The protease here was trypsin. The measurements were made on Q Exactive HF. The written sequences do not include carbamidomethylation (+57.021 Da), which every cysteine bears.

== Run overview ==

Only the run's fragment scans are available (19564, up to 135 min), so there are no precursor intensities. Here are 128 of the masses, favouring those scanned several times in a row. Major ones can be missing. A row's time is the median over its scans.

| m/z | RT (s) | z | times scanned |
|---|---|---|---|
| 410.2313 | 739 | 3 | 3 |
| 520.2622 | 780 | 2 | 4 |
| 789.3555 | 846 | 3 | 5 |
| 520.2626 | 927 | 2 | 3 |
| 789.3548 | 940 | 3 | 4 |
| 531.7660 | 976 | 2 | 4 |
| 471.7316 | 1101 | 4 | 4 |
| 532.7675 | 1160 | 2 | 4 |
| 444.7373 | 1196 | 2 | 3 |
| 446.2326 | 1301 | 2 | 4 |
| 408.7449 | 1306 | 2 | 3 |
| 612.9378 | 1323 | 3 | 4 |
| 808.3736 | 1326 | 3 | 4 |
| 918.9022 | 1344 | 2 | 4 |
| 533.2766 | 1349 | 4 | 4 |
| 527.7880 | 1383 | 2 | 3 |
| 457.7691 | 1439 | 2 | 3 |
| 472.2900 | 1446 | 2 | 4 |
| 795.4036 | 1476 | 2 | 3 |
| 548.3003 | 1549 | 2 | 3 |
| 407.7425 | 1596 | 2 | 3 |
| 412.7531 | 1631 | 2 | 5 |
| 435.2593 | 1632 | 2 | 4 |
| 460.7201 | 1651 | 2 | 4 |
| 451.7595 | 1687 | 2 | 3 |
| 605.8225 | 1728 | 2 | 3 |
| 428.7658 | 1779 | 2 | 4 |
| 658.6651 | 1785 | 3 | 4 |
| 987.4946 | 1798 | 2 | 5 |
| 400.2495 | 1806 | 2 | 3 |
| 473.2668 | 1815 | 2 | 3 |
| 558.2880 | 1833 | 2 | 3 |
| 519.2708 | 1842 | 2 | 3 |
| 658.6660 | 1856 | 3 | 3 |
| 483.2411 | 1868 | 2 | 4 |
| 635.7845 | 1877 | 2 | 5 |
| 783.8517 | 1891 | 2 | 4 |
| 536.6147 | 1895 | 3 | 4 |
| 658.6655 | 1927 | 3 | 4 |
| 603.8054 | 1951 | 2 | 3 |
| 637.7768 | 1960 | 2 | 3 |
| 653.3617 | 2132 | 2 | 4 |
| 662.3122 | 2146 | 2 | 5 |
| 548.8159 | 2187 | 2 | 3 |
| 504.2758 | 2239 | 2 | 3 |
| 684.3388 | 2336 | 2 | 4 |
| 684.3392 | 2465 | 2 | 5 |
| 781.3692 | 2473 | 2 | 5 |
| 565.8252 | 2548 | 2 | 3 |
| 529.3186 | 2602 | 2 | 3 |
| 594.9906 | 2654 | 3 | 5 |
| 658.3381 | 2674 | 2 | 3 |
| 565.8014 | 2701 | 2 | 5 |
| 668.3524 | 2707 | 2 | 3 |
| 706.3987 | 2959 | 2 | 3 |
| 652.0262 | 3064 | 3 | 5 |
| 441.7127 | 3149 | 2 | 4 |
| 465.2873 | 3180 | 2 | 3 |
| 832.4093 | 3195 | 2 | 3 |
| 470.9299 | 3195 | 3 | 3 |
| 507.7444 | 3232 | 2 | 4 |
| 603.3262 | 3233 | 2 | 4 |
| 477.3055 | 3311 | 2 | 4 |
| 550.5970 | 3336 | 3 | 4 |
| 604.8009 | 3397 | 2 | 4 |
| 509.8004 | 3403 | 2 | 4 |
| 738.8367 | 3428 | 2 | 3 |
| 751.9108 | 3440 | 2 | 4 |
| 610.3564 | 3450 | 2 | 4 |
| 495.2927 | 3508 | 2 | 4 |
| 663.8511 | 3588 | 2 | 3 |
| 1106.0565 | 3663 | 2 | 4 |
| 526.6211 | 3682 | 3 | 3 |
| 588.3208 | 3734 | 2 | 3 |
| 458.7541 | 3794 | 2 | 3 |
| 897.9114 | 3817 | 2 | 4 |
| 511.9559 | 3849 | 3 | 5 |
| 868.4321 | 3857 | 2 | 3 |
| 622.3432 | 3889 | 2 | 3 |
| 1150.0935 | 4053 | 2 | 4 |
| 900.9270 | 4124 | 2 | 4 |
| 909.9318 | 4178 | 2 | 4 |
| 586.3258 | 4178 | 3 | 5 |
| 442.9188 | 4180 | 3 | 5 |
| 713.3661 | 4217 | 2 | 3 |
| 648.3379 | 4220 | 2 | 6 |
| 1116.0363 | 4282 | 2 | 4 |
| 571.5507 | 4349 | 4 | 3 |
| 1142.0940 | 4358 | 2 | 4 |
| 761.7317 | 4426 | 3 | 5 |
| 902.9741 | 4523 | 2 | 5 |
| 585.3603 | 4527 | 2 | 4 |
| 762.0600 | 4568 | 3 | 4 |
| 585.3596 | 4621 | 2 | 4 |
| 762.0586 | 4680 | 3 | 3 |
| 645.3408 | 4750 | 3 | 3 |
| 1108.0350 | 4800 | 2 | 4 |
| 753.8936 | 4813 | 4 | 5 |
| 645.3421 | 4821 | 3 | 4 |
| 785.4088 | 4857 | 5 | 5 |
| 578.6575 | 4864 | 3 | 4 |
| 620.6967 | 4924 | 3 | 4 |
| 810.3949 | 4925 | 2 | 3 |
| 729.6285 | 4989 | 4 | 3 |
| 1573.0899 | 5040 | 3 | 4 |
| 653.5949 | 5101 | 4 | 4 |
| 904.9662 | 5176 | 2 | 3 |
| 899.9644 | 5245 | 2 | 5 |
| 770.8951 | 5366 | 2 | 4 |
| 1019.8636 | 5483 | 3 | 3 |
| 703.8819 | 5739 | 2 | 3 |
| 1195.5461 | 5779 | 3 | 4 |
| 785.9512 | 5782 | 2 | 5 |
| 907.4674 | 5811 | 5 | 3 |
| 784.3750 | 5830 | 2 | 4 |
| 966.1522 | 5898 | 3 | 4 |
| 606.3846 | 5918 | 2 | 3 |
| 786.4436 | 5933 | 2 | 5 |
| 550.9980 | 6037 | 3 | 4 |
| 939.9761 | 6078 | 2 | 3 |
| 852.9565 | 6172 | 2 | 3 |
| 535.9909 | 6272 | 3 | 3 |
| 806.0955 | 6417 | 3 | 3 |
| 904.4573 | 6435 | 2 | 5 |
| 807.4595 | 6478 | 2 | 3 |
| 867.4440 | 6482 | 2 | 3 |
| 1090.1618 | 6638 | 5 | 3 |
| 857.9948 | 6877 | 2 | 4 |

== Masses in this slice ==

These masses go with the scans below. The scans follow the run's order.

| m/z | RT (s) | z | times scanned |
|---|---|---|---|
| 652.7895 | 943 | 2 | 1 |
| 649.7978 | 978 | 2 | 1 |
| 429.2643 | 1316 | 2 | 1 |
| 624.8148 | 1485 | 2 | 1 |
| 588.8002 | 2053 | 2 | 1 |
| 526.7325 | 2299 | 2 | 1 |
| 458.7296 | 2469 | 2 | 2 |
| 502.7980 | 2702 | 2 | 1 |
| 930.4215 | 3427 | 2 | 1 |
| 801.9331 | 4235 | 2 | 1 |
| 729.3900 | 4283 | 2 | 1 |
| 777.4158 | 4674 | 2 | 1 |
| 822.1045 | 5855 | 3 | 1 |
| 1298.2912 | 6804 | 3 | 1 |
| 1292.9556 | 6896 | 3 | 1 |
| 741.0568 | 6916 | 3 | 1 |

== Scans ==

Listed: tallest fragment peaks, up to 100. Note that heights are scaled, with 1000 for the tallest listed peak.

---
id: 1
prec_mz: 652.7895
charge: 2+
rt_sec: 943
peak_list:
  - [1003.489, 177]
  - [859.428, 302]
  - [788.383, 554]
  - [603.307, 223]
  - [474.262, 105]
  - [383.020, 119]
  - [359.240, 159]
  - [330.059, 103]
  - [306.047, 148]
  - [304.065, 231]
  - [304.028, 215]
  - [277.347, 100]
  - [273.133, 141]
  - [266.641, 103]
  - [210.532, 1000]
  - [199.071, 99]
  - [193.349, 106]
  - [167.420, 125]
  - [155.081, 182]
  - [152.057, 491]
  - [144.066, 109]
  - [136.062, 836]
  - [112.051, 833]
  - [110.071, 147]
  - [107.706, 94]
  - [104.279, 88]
Best match: DTDNAGQEDALR, 0.90
Assigned peaks: 199.071 -> b2-H2O, 359.240 -> y3, 474.262 -> y4, 603.307 -> y5, 788.383 -> y7, 859.428 -> y8

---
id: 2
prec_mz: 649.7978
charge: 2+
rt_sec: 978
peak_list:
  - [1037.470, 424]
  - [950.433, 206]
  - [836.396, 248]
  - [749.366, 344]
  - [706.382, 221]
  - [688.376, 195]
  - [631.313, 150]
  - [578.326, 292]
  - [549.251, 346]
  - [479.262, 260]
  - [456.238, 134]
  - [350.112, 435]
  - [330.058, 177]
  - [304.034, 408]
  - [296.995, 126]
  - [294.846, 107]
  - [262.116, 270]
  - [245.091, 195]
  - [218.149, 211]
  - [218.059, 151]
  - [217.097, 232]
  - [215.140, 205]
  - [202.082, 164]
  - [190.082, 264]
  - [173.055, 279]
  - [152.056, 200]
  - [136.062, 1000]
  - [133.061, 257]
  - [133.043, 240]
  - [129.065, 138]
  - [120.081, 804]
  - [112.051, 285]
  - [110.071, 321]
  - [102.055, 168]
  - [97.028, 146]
Best match: FNSNSSISEDAK, 0.99
Assigned peaks: 102.055 -> imm E, 120.081 -> imm F, 218.149 -> y2, 245.091 -> b2-NH3, 262.116 -> b2, 549.251 -> y5, 749.366 -> y7, 836.396 -> y8, 950.433 -> y9, 1037.470 -> y10

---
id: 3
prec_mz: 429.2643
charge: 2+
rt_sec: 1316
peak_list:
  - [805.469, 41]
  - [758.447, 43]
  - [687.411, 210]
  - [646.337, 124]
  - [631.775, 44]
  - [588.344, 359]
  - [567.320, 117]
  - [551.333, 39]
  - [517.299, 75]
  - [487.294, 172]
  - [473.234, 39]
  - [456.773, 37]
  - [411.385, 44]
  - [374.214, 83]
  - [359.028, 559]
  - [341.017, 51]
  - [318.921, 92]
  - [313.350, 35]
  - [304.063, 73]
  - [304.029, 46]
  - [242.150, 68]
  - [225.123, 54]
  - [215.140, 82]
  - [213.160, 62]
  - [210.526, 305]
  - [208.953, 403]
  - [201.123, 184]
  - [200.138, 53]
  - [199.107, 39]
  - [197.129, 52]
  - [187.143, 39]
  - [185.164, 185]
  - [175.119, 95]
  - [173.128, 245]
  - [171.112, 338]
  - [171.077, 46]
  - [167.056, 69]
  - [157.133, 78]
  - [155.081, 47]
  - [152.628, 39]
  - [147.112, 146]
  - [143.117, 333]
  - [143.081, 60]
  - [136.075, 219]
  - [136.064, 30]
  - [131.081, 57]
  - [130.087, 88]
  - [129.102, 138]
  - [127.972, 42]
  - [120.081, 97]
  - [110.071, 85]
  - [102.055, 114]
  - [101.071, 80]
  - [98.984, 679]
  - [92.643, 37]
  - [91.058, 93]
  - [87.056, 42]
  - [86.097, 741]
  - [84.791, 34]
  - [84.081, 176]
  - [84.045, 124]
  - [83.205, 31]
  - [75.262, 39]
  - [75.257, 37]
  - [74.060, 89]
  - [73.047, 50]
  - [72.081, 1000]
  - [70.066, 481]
Best match: VAVTLQAR, 0.99
Assigned peaks: 72.081 -> imm V, 74.060 -> imm T, 84.045 -> imm Q-NH3, 86.097 -> imm L/I, 101.071 -> imm Q, 143.117 -> a2, 171.112 -> b2, 175.119 -> y1, 374.214 -> y3, 487.294 -> y4, 588.344 -> y5, 687.411 -> y6, 758.447 -> y7

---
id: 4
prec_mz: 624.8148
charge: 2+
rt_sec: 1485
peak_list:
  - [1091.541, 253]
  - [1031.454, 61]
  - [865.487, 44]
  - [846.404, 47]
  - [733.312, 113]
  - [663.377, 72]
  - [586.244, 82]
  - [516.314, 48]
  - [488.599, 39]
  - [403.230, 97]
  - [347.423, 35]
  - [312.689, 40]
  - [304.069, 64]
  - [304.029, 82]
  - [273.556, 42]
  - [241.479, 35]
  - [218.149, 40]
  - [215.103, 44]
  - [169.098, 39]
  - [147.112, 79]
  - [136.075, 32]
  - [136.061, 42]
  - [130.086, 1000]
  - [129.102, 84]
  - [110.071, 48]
Best match: no peptide assigned

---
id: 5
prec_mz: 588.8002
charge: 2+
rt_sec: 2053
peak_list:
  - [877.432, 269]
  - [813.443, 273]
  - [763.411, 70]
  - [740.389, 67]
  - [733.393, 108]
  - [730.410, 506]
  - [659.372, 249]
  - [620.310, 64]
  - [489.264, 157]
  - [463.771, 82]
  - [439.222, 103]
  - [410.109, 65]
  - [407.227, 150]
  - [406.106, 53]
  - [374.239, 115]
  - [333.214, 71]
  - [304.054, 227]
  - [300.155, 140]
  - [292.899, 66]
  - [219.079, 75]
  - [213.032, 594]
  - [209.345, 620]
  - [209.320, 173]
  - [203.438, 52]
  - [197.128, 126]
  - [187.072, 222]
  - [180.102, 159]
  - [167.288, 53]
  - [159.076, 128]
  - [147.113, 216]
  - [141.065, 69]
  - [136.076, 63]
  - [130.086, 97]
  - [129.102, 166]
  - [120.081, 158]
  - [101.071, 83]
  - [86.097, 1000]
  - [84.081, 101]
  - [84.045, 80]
Best match: GEIM[Oxidation]AAVDNIK, 0.99
Assigned peaks: 84.045 -> imm E-H2O, 84.081 -> imm K-NH3, 86.097 -> imm L/I, 129.102 -> y1-H2O, 130.086 -> y1-NH3, 147.113 -> y1, 159.076 -> a2, 187.072 -> b2, 219.079 -> internal M[Oxidation]A, 300.155 -> b3, 374.239 -> y3, 407.227 -> y8-CH4SO(2+), 439.222 -> y8(2+), 489.264 -> y4, 659.372 -> y6, 730.410 -> y7, 813.443 -> y8-CH4SO, 877.432 -> y8

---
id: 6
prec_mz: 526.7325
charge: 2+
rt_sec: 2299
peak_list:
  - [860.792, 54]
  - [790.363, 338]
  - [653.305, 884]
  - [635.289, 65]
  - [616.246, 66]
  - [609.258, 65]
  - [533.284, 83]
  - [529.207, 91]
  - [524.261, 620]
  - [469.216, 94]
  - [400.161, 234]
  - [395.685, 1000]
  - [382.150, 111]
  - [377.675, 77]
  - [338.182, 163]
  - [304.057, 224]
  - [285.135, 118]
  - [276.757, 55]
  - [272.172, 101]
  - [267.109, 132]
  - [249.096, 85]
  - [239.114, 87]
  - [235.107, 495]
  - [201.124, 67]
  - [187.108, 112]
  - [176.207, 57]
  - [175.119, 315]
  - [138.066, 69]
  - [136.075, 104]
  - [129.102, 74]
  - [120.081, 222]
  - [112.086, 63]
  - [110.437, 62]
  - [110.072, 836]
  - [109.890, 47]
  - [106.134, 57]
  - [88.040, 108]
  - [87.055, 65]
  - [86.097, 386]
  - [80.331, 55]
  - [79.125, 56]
Best match: DFHEWYR, 0.99
Assigned peaks: 88.040 -> a1, 110.072 -> imm H, 112.086 -> imm R-NH3, 120.081 -> imm F, 136.075 -> imm Y, 175.119 -> y1, 235.107 -> a2, 239.114 -> internal HE-CO, 249.096 -> internal HE-H2O, 267.109 -> internal HE, 285.135 -> internal FH, 338.182 -> y2, 382.150 -> b3-H2O, 395.685 -> y5(2+), 400.161 -> b3, 469.216 -> y6(2+), 524.261 -> y3, 529.207 -> b4, 616.246 -> internal HEWY, 635.289 -> y4-H2O, 653.305 -> y4, 790.363 -> y5

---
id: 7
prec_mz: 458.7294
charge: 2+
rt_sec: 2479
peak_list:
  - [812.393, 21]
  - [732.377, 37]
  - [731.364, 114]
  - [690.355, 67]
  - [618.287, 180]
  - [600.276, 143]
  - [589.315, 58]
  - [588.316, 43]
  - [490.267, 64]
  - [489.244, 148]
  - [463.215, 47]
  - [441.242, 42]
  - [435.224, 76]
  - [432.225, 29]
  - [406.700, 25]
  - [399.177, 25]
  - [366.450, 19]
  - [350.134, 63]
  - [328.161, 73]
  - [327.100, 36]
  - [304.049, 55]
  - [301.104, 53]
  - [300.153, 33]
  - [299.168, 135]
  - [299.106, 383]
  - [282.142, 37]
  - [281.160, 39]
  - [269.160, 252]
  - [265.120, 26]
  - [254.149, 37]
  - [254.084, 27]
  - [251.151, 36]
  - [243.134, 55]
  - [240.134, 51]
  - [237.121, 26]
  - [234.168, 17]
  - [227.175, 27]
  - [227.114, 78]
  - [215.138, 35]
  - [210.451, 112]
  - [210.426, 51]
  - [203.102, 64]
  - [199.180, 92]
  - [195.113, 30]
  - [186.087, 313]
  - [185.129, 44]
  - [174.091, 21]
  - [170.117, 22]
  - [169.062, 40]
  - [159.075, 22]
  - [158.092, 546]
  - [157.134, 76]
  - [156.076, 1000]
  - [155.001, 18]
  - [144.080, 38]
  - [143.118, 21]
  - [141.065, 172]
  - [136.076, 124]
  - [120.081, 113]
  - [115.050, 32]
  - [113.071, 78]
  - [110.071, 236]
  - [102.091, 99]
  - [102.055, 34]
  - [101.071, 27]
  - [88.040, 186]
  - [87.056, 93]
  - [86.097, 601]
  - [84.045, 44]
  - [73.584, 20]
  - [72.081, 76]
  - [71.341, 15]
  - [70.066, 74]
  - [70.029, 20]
Best match: NALEGYLH, 0.99
Assigned peaks: 84.045 -> imm E-H2O, 86.097 -> imm L/I, 87.056 -> a1, 102.055 -> imm E, 110.071 -> imm H, 136.076 -> imm Y, 156.076 -> y1, 157.134 -> internal AL-CO, 158.092 -> a2, 169.062 -> b2-NH3, 185.129 -> internal AL, 186.087 -> b2, 215.138 -> internal LE-CO, 243.134 -> internal LE, 251.151 -> y2-H2O, 269.160 -> y2, 281.160 -> b3-H2O, 282.142 -> b3-NH3, 299.168 -> b3, 300.153 -> internal LEG, 350.134 -> internal EGY, 432.225 -> y3, 463.215 -> internal LEGY, 489.244 -> y4, 600.276 -> y5-H2O, 618.287 -> y5, 731.364 -> y6

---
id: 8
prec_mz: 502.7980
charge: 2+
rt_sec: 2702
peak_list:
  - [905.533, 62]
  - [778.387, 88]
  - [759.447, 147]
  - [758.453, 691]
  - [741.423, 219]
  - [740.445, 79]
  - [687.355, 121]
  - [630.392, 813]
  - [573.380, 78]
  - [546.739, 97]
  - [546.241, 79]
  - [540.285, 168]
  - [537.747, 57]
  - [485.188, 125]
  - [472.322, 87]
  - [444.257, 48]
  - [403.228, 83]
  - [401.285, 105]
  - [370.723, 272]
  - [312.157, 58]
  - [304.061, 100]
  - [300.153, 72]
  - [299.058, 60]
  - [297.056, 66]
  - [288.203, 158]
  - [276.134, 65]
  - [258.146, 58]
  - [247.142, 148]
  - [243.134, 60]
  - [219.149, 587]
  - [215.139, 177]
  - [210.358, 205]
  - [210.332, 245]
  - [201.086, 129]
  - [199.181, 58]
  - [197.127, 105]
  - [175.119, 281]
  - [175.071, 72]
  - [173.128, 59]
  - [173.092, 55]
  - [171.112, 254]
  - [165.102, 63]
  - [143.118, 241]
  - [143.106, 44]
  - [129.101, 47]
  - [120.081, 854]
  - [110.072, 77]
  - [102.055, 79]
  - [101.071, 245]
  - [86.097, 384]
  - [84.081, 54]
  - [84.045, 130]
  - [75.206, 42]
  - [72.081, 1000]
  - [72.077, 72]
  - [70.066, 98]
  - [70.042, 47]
Best match: VFQGTALLR, 0.99
Assigned peaks: 72.081 -> imm V, 84.045 -> imm Q-NH3, 86.097 -> imm L/I, 101.071 -> imm Q, 120.081 -> imm F, 173.092 -> internal TA, 175.119 -> y1, 219.149 -> a2, 247.142 -> b2, 276.134 -> internal FQ, 288.203 -> y2, 370.723 -> y7-H2O(2+), 401.285 -> y3, 444.257 -> y8-H2O(2+), 472.322 -> y4, 573.380 -> y5, 630.392 -> y6, 740.445 -> y7-H2O, 741.423 -> y7-NH3, 758.453 -> y7, 905.533 -> y8
Probably mixed in: VAELSSDDFHLDR [z=3] - 171.112 -> b2, 300.153 -> b3, 403.228 -> y3, 540.285 -> y4, 687.355 -> y5

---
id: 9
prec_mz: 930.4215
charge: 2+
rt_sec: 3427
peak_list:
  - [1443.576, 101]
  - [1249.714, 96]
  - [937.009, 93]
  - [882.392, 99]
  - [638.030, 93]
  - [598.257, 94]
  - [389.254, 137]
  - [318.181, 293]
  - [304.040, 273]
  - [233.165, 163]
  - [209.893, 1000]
Best match: IFGVVEDDEDNM[Oxidation]AYVK, 0.60
Assigned peaks: 233.165 -> a2, 318.181 -> b3, 1443.576 -> y12

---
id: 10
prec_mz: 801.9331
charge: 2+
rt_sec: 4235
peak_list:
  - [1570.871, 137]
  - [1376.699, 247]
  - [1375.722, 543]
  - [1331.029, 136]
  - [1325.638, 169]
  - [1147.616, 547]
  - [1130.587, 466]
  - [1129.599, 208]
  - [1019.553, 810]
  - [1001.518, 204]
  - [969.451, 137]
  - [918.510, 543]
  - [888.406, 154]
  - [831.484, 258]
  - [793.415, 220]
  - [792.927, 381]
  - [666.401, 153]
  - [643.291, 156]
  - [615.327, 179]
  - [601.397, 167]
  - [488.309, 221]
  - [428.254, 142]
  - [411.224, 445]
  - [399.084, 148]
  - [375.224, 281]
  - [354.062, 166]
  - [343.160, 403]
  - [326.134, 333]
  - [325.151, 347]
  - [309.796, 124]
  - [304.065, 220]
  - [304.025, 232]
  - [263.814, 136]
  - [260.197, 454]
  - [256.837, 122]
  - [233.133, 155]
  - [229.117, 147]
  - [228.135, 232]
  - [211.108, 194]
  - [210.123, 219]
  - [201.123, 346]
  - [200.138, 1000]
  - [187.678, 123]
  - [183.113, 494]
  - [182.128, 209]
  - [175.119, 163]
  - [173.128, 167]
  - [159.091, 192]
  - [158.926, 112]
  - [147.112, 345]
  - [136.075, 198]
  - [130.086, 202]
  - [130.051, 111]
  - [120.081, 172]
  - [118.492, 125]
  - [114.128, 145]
Best match: QVDIQTSTELLDLK, 0.99
Assigned peaks: 130.086 -> y1-NH3, 147.112 -> y1, 200.138 -> a2, 201.123 -> internal DI-CO, 210.123 -> b2-H2O, 211.108 -> b2-NH3, 228.135 -> b2, 229.117 -> internal DI, 260.197 -> y2, 325.151 -> b3-H2O, 326.134 -> b3-NH3, 343.160 -> b3, 375.224 -> y3, 488.309 -> y4, 601.397 -> y5, 792.927 -> prec-H2O(2+), 793.415 -> prec-NH3(2+), 831.484 -> y7, 918.510 -> y8, 1019.553 -> y9, 1129.599 -> y10-H2O, 1130.587 -> y10-NH3, 1147.616 -> y10, 1325.638 -> b12-H2O, 1375.722 -> y12

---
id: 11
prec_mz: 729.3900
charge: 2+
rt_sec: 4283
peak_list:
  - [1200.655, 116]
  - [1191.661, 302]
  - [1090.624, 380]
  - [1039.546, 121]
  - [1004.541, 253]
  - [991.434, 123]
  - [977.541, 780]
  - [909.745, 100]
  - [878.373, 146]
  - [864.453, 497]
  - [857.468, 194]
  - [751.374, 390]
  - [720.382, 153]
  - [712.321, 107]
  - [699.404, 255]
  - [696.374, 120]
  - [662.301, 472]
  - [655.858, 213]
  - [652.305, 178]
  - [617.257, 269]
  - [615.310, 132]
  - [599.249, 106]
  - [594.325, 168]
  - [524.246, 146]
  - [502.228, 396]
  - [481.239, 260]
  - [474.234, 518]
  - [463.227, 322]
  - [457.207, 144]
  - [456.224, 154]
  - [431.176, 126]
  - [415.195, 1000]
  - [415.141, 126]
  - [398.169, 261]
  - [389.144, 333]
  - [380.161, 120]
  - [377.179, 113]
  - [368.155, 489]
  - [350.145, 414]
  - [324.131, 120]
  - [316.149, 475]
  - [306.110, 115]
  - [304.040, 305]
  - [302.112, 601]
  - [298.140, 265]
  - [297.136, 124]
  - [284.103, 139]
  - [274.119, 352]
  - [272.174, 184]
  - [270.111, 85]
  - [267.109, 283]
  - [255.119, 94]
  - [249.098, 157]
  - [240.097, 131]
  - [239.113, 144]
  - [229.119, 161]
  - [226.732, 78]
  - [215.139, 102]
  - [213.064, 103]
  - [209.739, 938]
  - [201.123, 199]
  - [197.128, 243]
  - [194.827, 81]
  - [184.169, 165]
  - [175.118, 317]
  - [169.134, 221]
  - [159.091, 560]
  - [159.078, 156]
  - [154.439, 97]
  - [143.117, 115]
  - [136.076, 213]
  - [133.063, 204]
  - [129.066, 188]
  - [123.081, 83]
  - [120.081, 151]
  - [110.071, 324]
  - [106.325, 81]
Best match: [Acetyl]-SHTILLVQFSDR, 0.99
Assigned peaks: 110.071 -> imm H, 120.081 -> imm F, 175.118 -> y1, 239.113 -> a2, 249.098 -> b2-H2O, 267.109 -> b2, 350.145 -> b3-H2O, 368.155 -> b3, 377.179 -> y3, 463.227 -> b4-H2O, 481.239 -> b4, 524.246 -> y4, 594.325 -> b5, 652.305 -> y5, 655.858 -> y11-H2O(2+), 720.382 -> prec-H2O(2+), 751.374 -> y6, 864.453 -> y7, 977.541 -> y8, 1090.624 -> y9, 1191.661 -> y10

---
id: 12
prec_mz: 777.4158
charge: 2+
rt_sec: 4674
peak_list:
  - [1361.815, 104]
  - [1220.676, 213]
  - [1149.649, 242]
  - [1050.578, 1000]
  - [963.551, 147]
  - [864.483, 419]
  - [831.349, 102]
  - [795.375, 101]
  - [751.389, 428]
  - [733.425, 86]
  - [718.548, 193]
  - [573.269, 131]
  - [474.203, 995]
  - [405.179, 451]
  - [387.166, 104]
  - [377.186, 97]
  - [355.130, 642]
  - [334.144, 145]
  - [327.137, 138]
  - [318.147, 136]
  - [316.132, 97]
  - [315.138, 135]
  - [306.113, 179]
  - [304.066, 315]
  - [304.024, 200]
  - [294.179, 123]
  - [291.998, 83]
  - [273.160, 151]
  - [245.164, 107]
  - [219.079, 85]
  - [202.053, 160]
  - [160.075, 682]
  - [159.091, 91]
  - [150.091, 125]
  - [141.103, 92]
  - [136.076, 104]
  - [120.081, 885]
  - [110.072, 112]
Best match: VSM[Oxidation]AVSVLSQELFK, 0.99
Assigned peaks: 120.081 -> imm F, 219.079 -> internal M[Oxidation]A, 294.179 -> y2, 306.113 -> internal SM[Oxidation]A, 316.132 -> b3-H2O, 318.147 -> internal M[Oxidation]AV, 334.144 -> b3, 377.186 -> a4, 387.166 -> b4-H2O, 405.179 -> b4, 573.269 -> b6-H2O, 751.389 -> y6, 864.483 -> y7, 963.551 -> y8, 1050.578 -> y9, 1149.649 -> y10, 1220.676 -> y11

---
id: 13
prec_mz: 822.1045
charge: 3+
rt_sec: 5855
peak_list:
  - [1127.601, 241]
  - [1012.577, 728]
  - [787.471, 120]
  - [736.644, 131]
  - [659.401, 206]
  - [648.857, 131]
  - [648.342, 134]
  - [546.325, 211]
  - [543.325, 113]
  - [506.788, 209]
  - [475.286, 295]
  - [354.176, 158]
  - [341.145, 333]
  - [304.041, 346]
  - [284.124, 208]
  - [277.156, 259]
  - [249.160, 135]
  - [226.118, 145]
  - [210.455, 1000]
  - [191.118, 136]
Best match: YILNFVASGFGPADPQQLASLQK, 0.90
Assigned peaks: 226.118 -> internal PQ, 249.160 -> a2, 277.156 -> b2, 284.124 -> internal PAD, 341.145 -> internal DPQ, 354.176 -> internal PQQ, 475.286 -> y4, 506.788 -> y9(2+), 546.325 -> y5, 648.342 -> y12(2+), 659.401 -> y6, 787.471 -> y7, 1012.577 -> y9, 1127.601 -> y10

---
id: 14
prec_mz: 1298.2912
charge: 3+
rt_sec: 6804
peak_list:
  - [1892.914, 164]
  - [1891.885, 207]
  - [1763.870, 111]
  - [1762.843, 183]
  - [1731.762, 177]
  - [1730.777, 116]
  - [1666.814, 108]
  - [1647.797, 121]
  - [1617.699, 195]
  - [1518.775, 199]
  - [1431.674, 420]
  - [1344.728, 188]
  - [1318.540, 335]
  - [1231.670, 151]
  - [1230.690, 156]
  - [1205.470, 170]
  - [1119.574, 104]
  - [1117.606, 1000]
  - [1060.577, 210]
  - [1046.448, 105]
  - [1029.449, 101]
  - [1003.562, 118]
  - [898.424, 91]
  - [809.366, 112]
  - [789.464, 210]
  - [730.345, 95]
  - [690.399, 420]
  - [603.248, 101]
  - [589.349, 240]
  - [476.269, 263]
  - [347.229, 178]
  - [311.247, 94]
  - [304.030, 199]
Best match: FM[Oxidation]EDDVSHDILLGEIGTIEDESSNLGGDVVTLETVK, 0.99
Assigned peaks: 347.229 -> y3, 476.269 -> y4, 589.349 -> y5, 603.248 -> b10(2+), 690.399 -> y6, 789.464 -> y7, 809.366 -> b14(2+), 1003.562 -> y9, 1060.577 -> y10, 1117.606 -> y11, 1205.470 -> b10, 1230.690 -> y12, 1318.540 -> b11, 1344.728 -> y13, 1518.775 -> y15, 1617.699 -> b14, 1730.777 -> b15, 1762.843 -> y17, 1891.885 -> y18

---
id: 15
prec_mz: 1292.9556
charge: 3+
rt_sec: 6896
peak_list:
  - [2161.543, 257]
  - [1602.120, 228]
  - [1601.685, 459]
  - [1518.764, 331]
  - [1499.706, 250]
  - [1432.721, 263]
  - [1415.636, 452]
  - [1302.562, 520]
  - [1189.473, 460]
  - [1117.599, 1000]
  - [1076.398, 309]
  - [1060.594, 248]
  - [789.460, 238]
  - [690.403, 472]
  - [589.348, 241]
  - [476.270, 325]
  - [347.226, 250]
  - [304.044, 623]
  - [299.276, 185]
Relative to scan 14, this peptide measures about 16.01 Da lighter. Recurring here: that scan's y3, y4, y5, y6, y7, y10 and y11. Moved by the same mass: that scan's b10 to 1189.473, b14 to 1601.685.
Best match: FMEDDVSHDILLGEIGTIEDESSNLGGDVVTLETVK, 0.90
Assigned peaks: 347.226 -> y3, 476.270 -> y4, 589.348 -> y5, 690.403 -> y6, 789.460 -> y7, 1060.594 -> y10, 1076.398 -> b9, 1117.599 -> y11, 1189.473 -> b10, 1302.562 -> b11, 1415.636 -> b12, 1518.764 -> y29-NH3(2+), 1601.685 -> b14

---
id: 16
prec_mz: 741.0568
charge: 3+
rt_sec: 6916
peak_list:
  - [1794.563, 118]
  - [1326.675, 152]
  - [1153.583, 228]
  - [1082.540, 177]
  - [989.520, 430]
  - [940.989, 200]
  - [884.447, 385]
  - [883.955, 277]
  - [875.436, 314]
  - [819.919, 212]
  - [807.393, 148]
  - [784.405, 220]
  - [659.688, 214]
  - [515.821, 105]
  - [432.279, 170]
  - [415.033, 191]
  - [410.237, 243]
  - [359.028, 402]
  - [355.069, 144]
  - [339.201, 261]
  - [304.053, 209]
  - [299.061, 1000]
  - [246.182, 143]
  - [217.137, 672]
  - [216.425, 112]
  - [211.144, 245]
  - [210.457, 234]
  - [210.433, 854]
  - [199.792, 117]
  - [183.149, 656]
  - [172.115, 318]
Best match: MLPLQALETAAFKEMDSVVK, 0.90
Assigned peaks: 217.137 -> a2, 246.182 -> y2, 339.201 -> internal PLQ, 410.237 -> internal PLQA, 432.279 -> y4, 784.405 -> y14(2+), 807.393 -> y7, 819.919 -> y15(2+), 875.436 -> y16-NH3(2+), 883.955 -> y16(2+), 1082.540 -> y9, 1153.583 -> y10

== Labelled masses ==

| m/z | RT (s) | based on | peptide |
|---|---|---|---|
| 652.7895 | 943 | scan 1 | DTDNAGQEDALR |
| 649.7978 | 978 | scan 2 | FNSNSSISEDAK |
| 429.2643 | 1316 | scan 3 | VAVTLQAR |
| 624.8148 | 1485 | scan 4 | unknown |
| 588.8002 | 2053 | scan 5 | GEIM[Oxidation]AAVDNIK |
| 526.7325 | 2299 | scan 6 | DFHEWYR |
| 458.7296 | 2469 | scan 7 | NALEGYLH |
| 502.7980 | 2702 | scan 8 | VFQGTALLR |
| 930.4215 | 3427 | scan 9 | IFGVVEDDEDNM[Oxidation]AYVK (uncertain) |
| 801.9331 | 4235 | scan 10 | QVDIQTSTELLDLK |
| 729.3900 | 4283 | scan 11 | [Acetyl]-SHTILLVQFSDR |
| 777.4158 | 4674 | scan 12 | VSM[Oxidation]AVSVLSQELFK |
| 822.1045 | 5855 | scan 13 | YILNFVASGFGPADPQQLASLQK |
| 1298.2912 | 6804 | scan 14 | FM[Oxidation]EDDVSHDILLGEIGTIEDESSNLGGDVVTLETVK |
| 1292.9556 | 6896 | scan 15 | FMEDDVSHDILLGEIGTIEDESSNLGGDVVTLETVK |
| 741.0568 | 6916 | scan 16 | MLPLQALETAAFKEMDSVVK |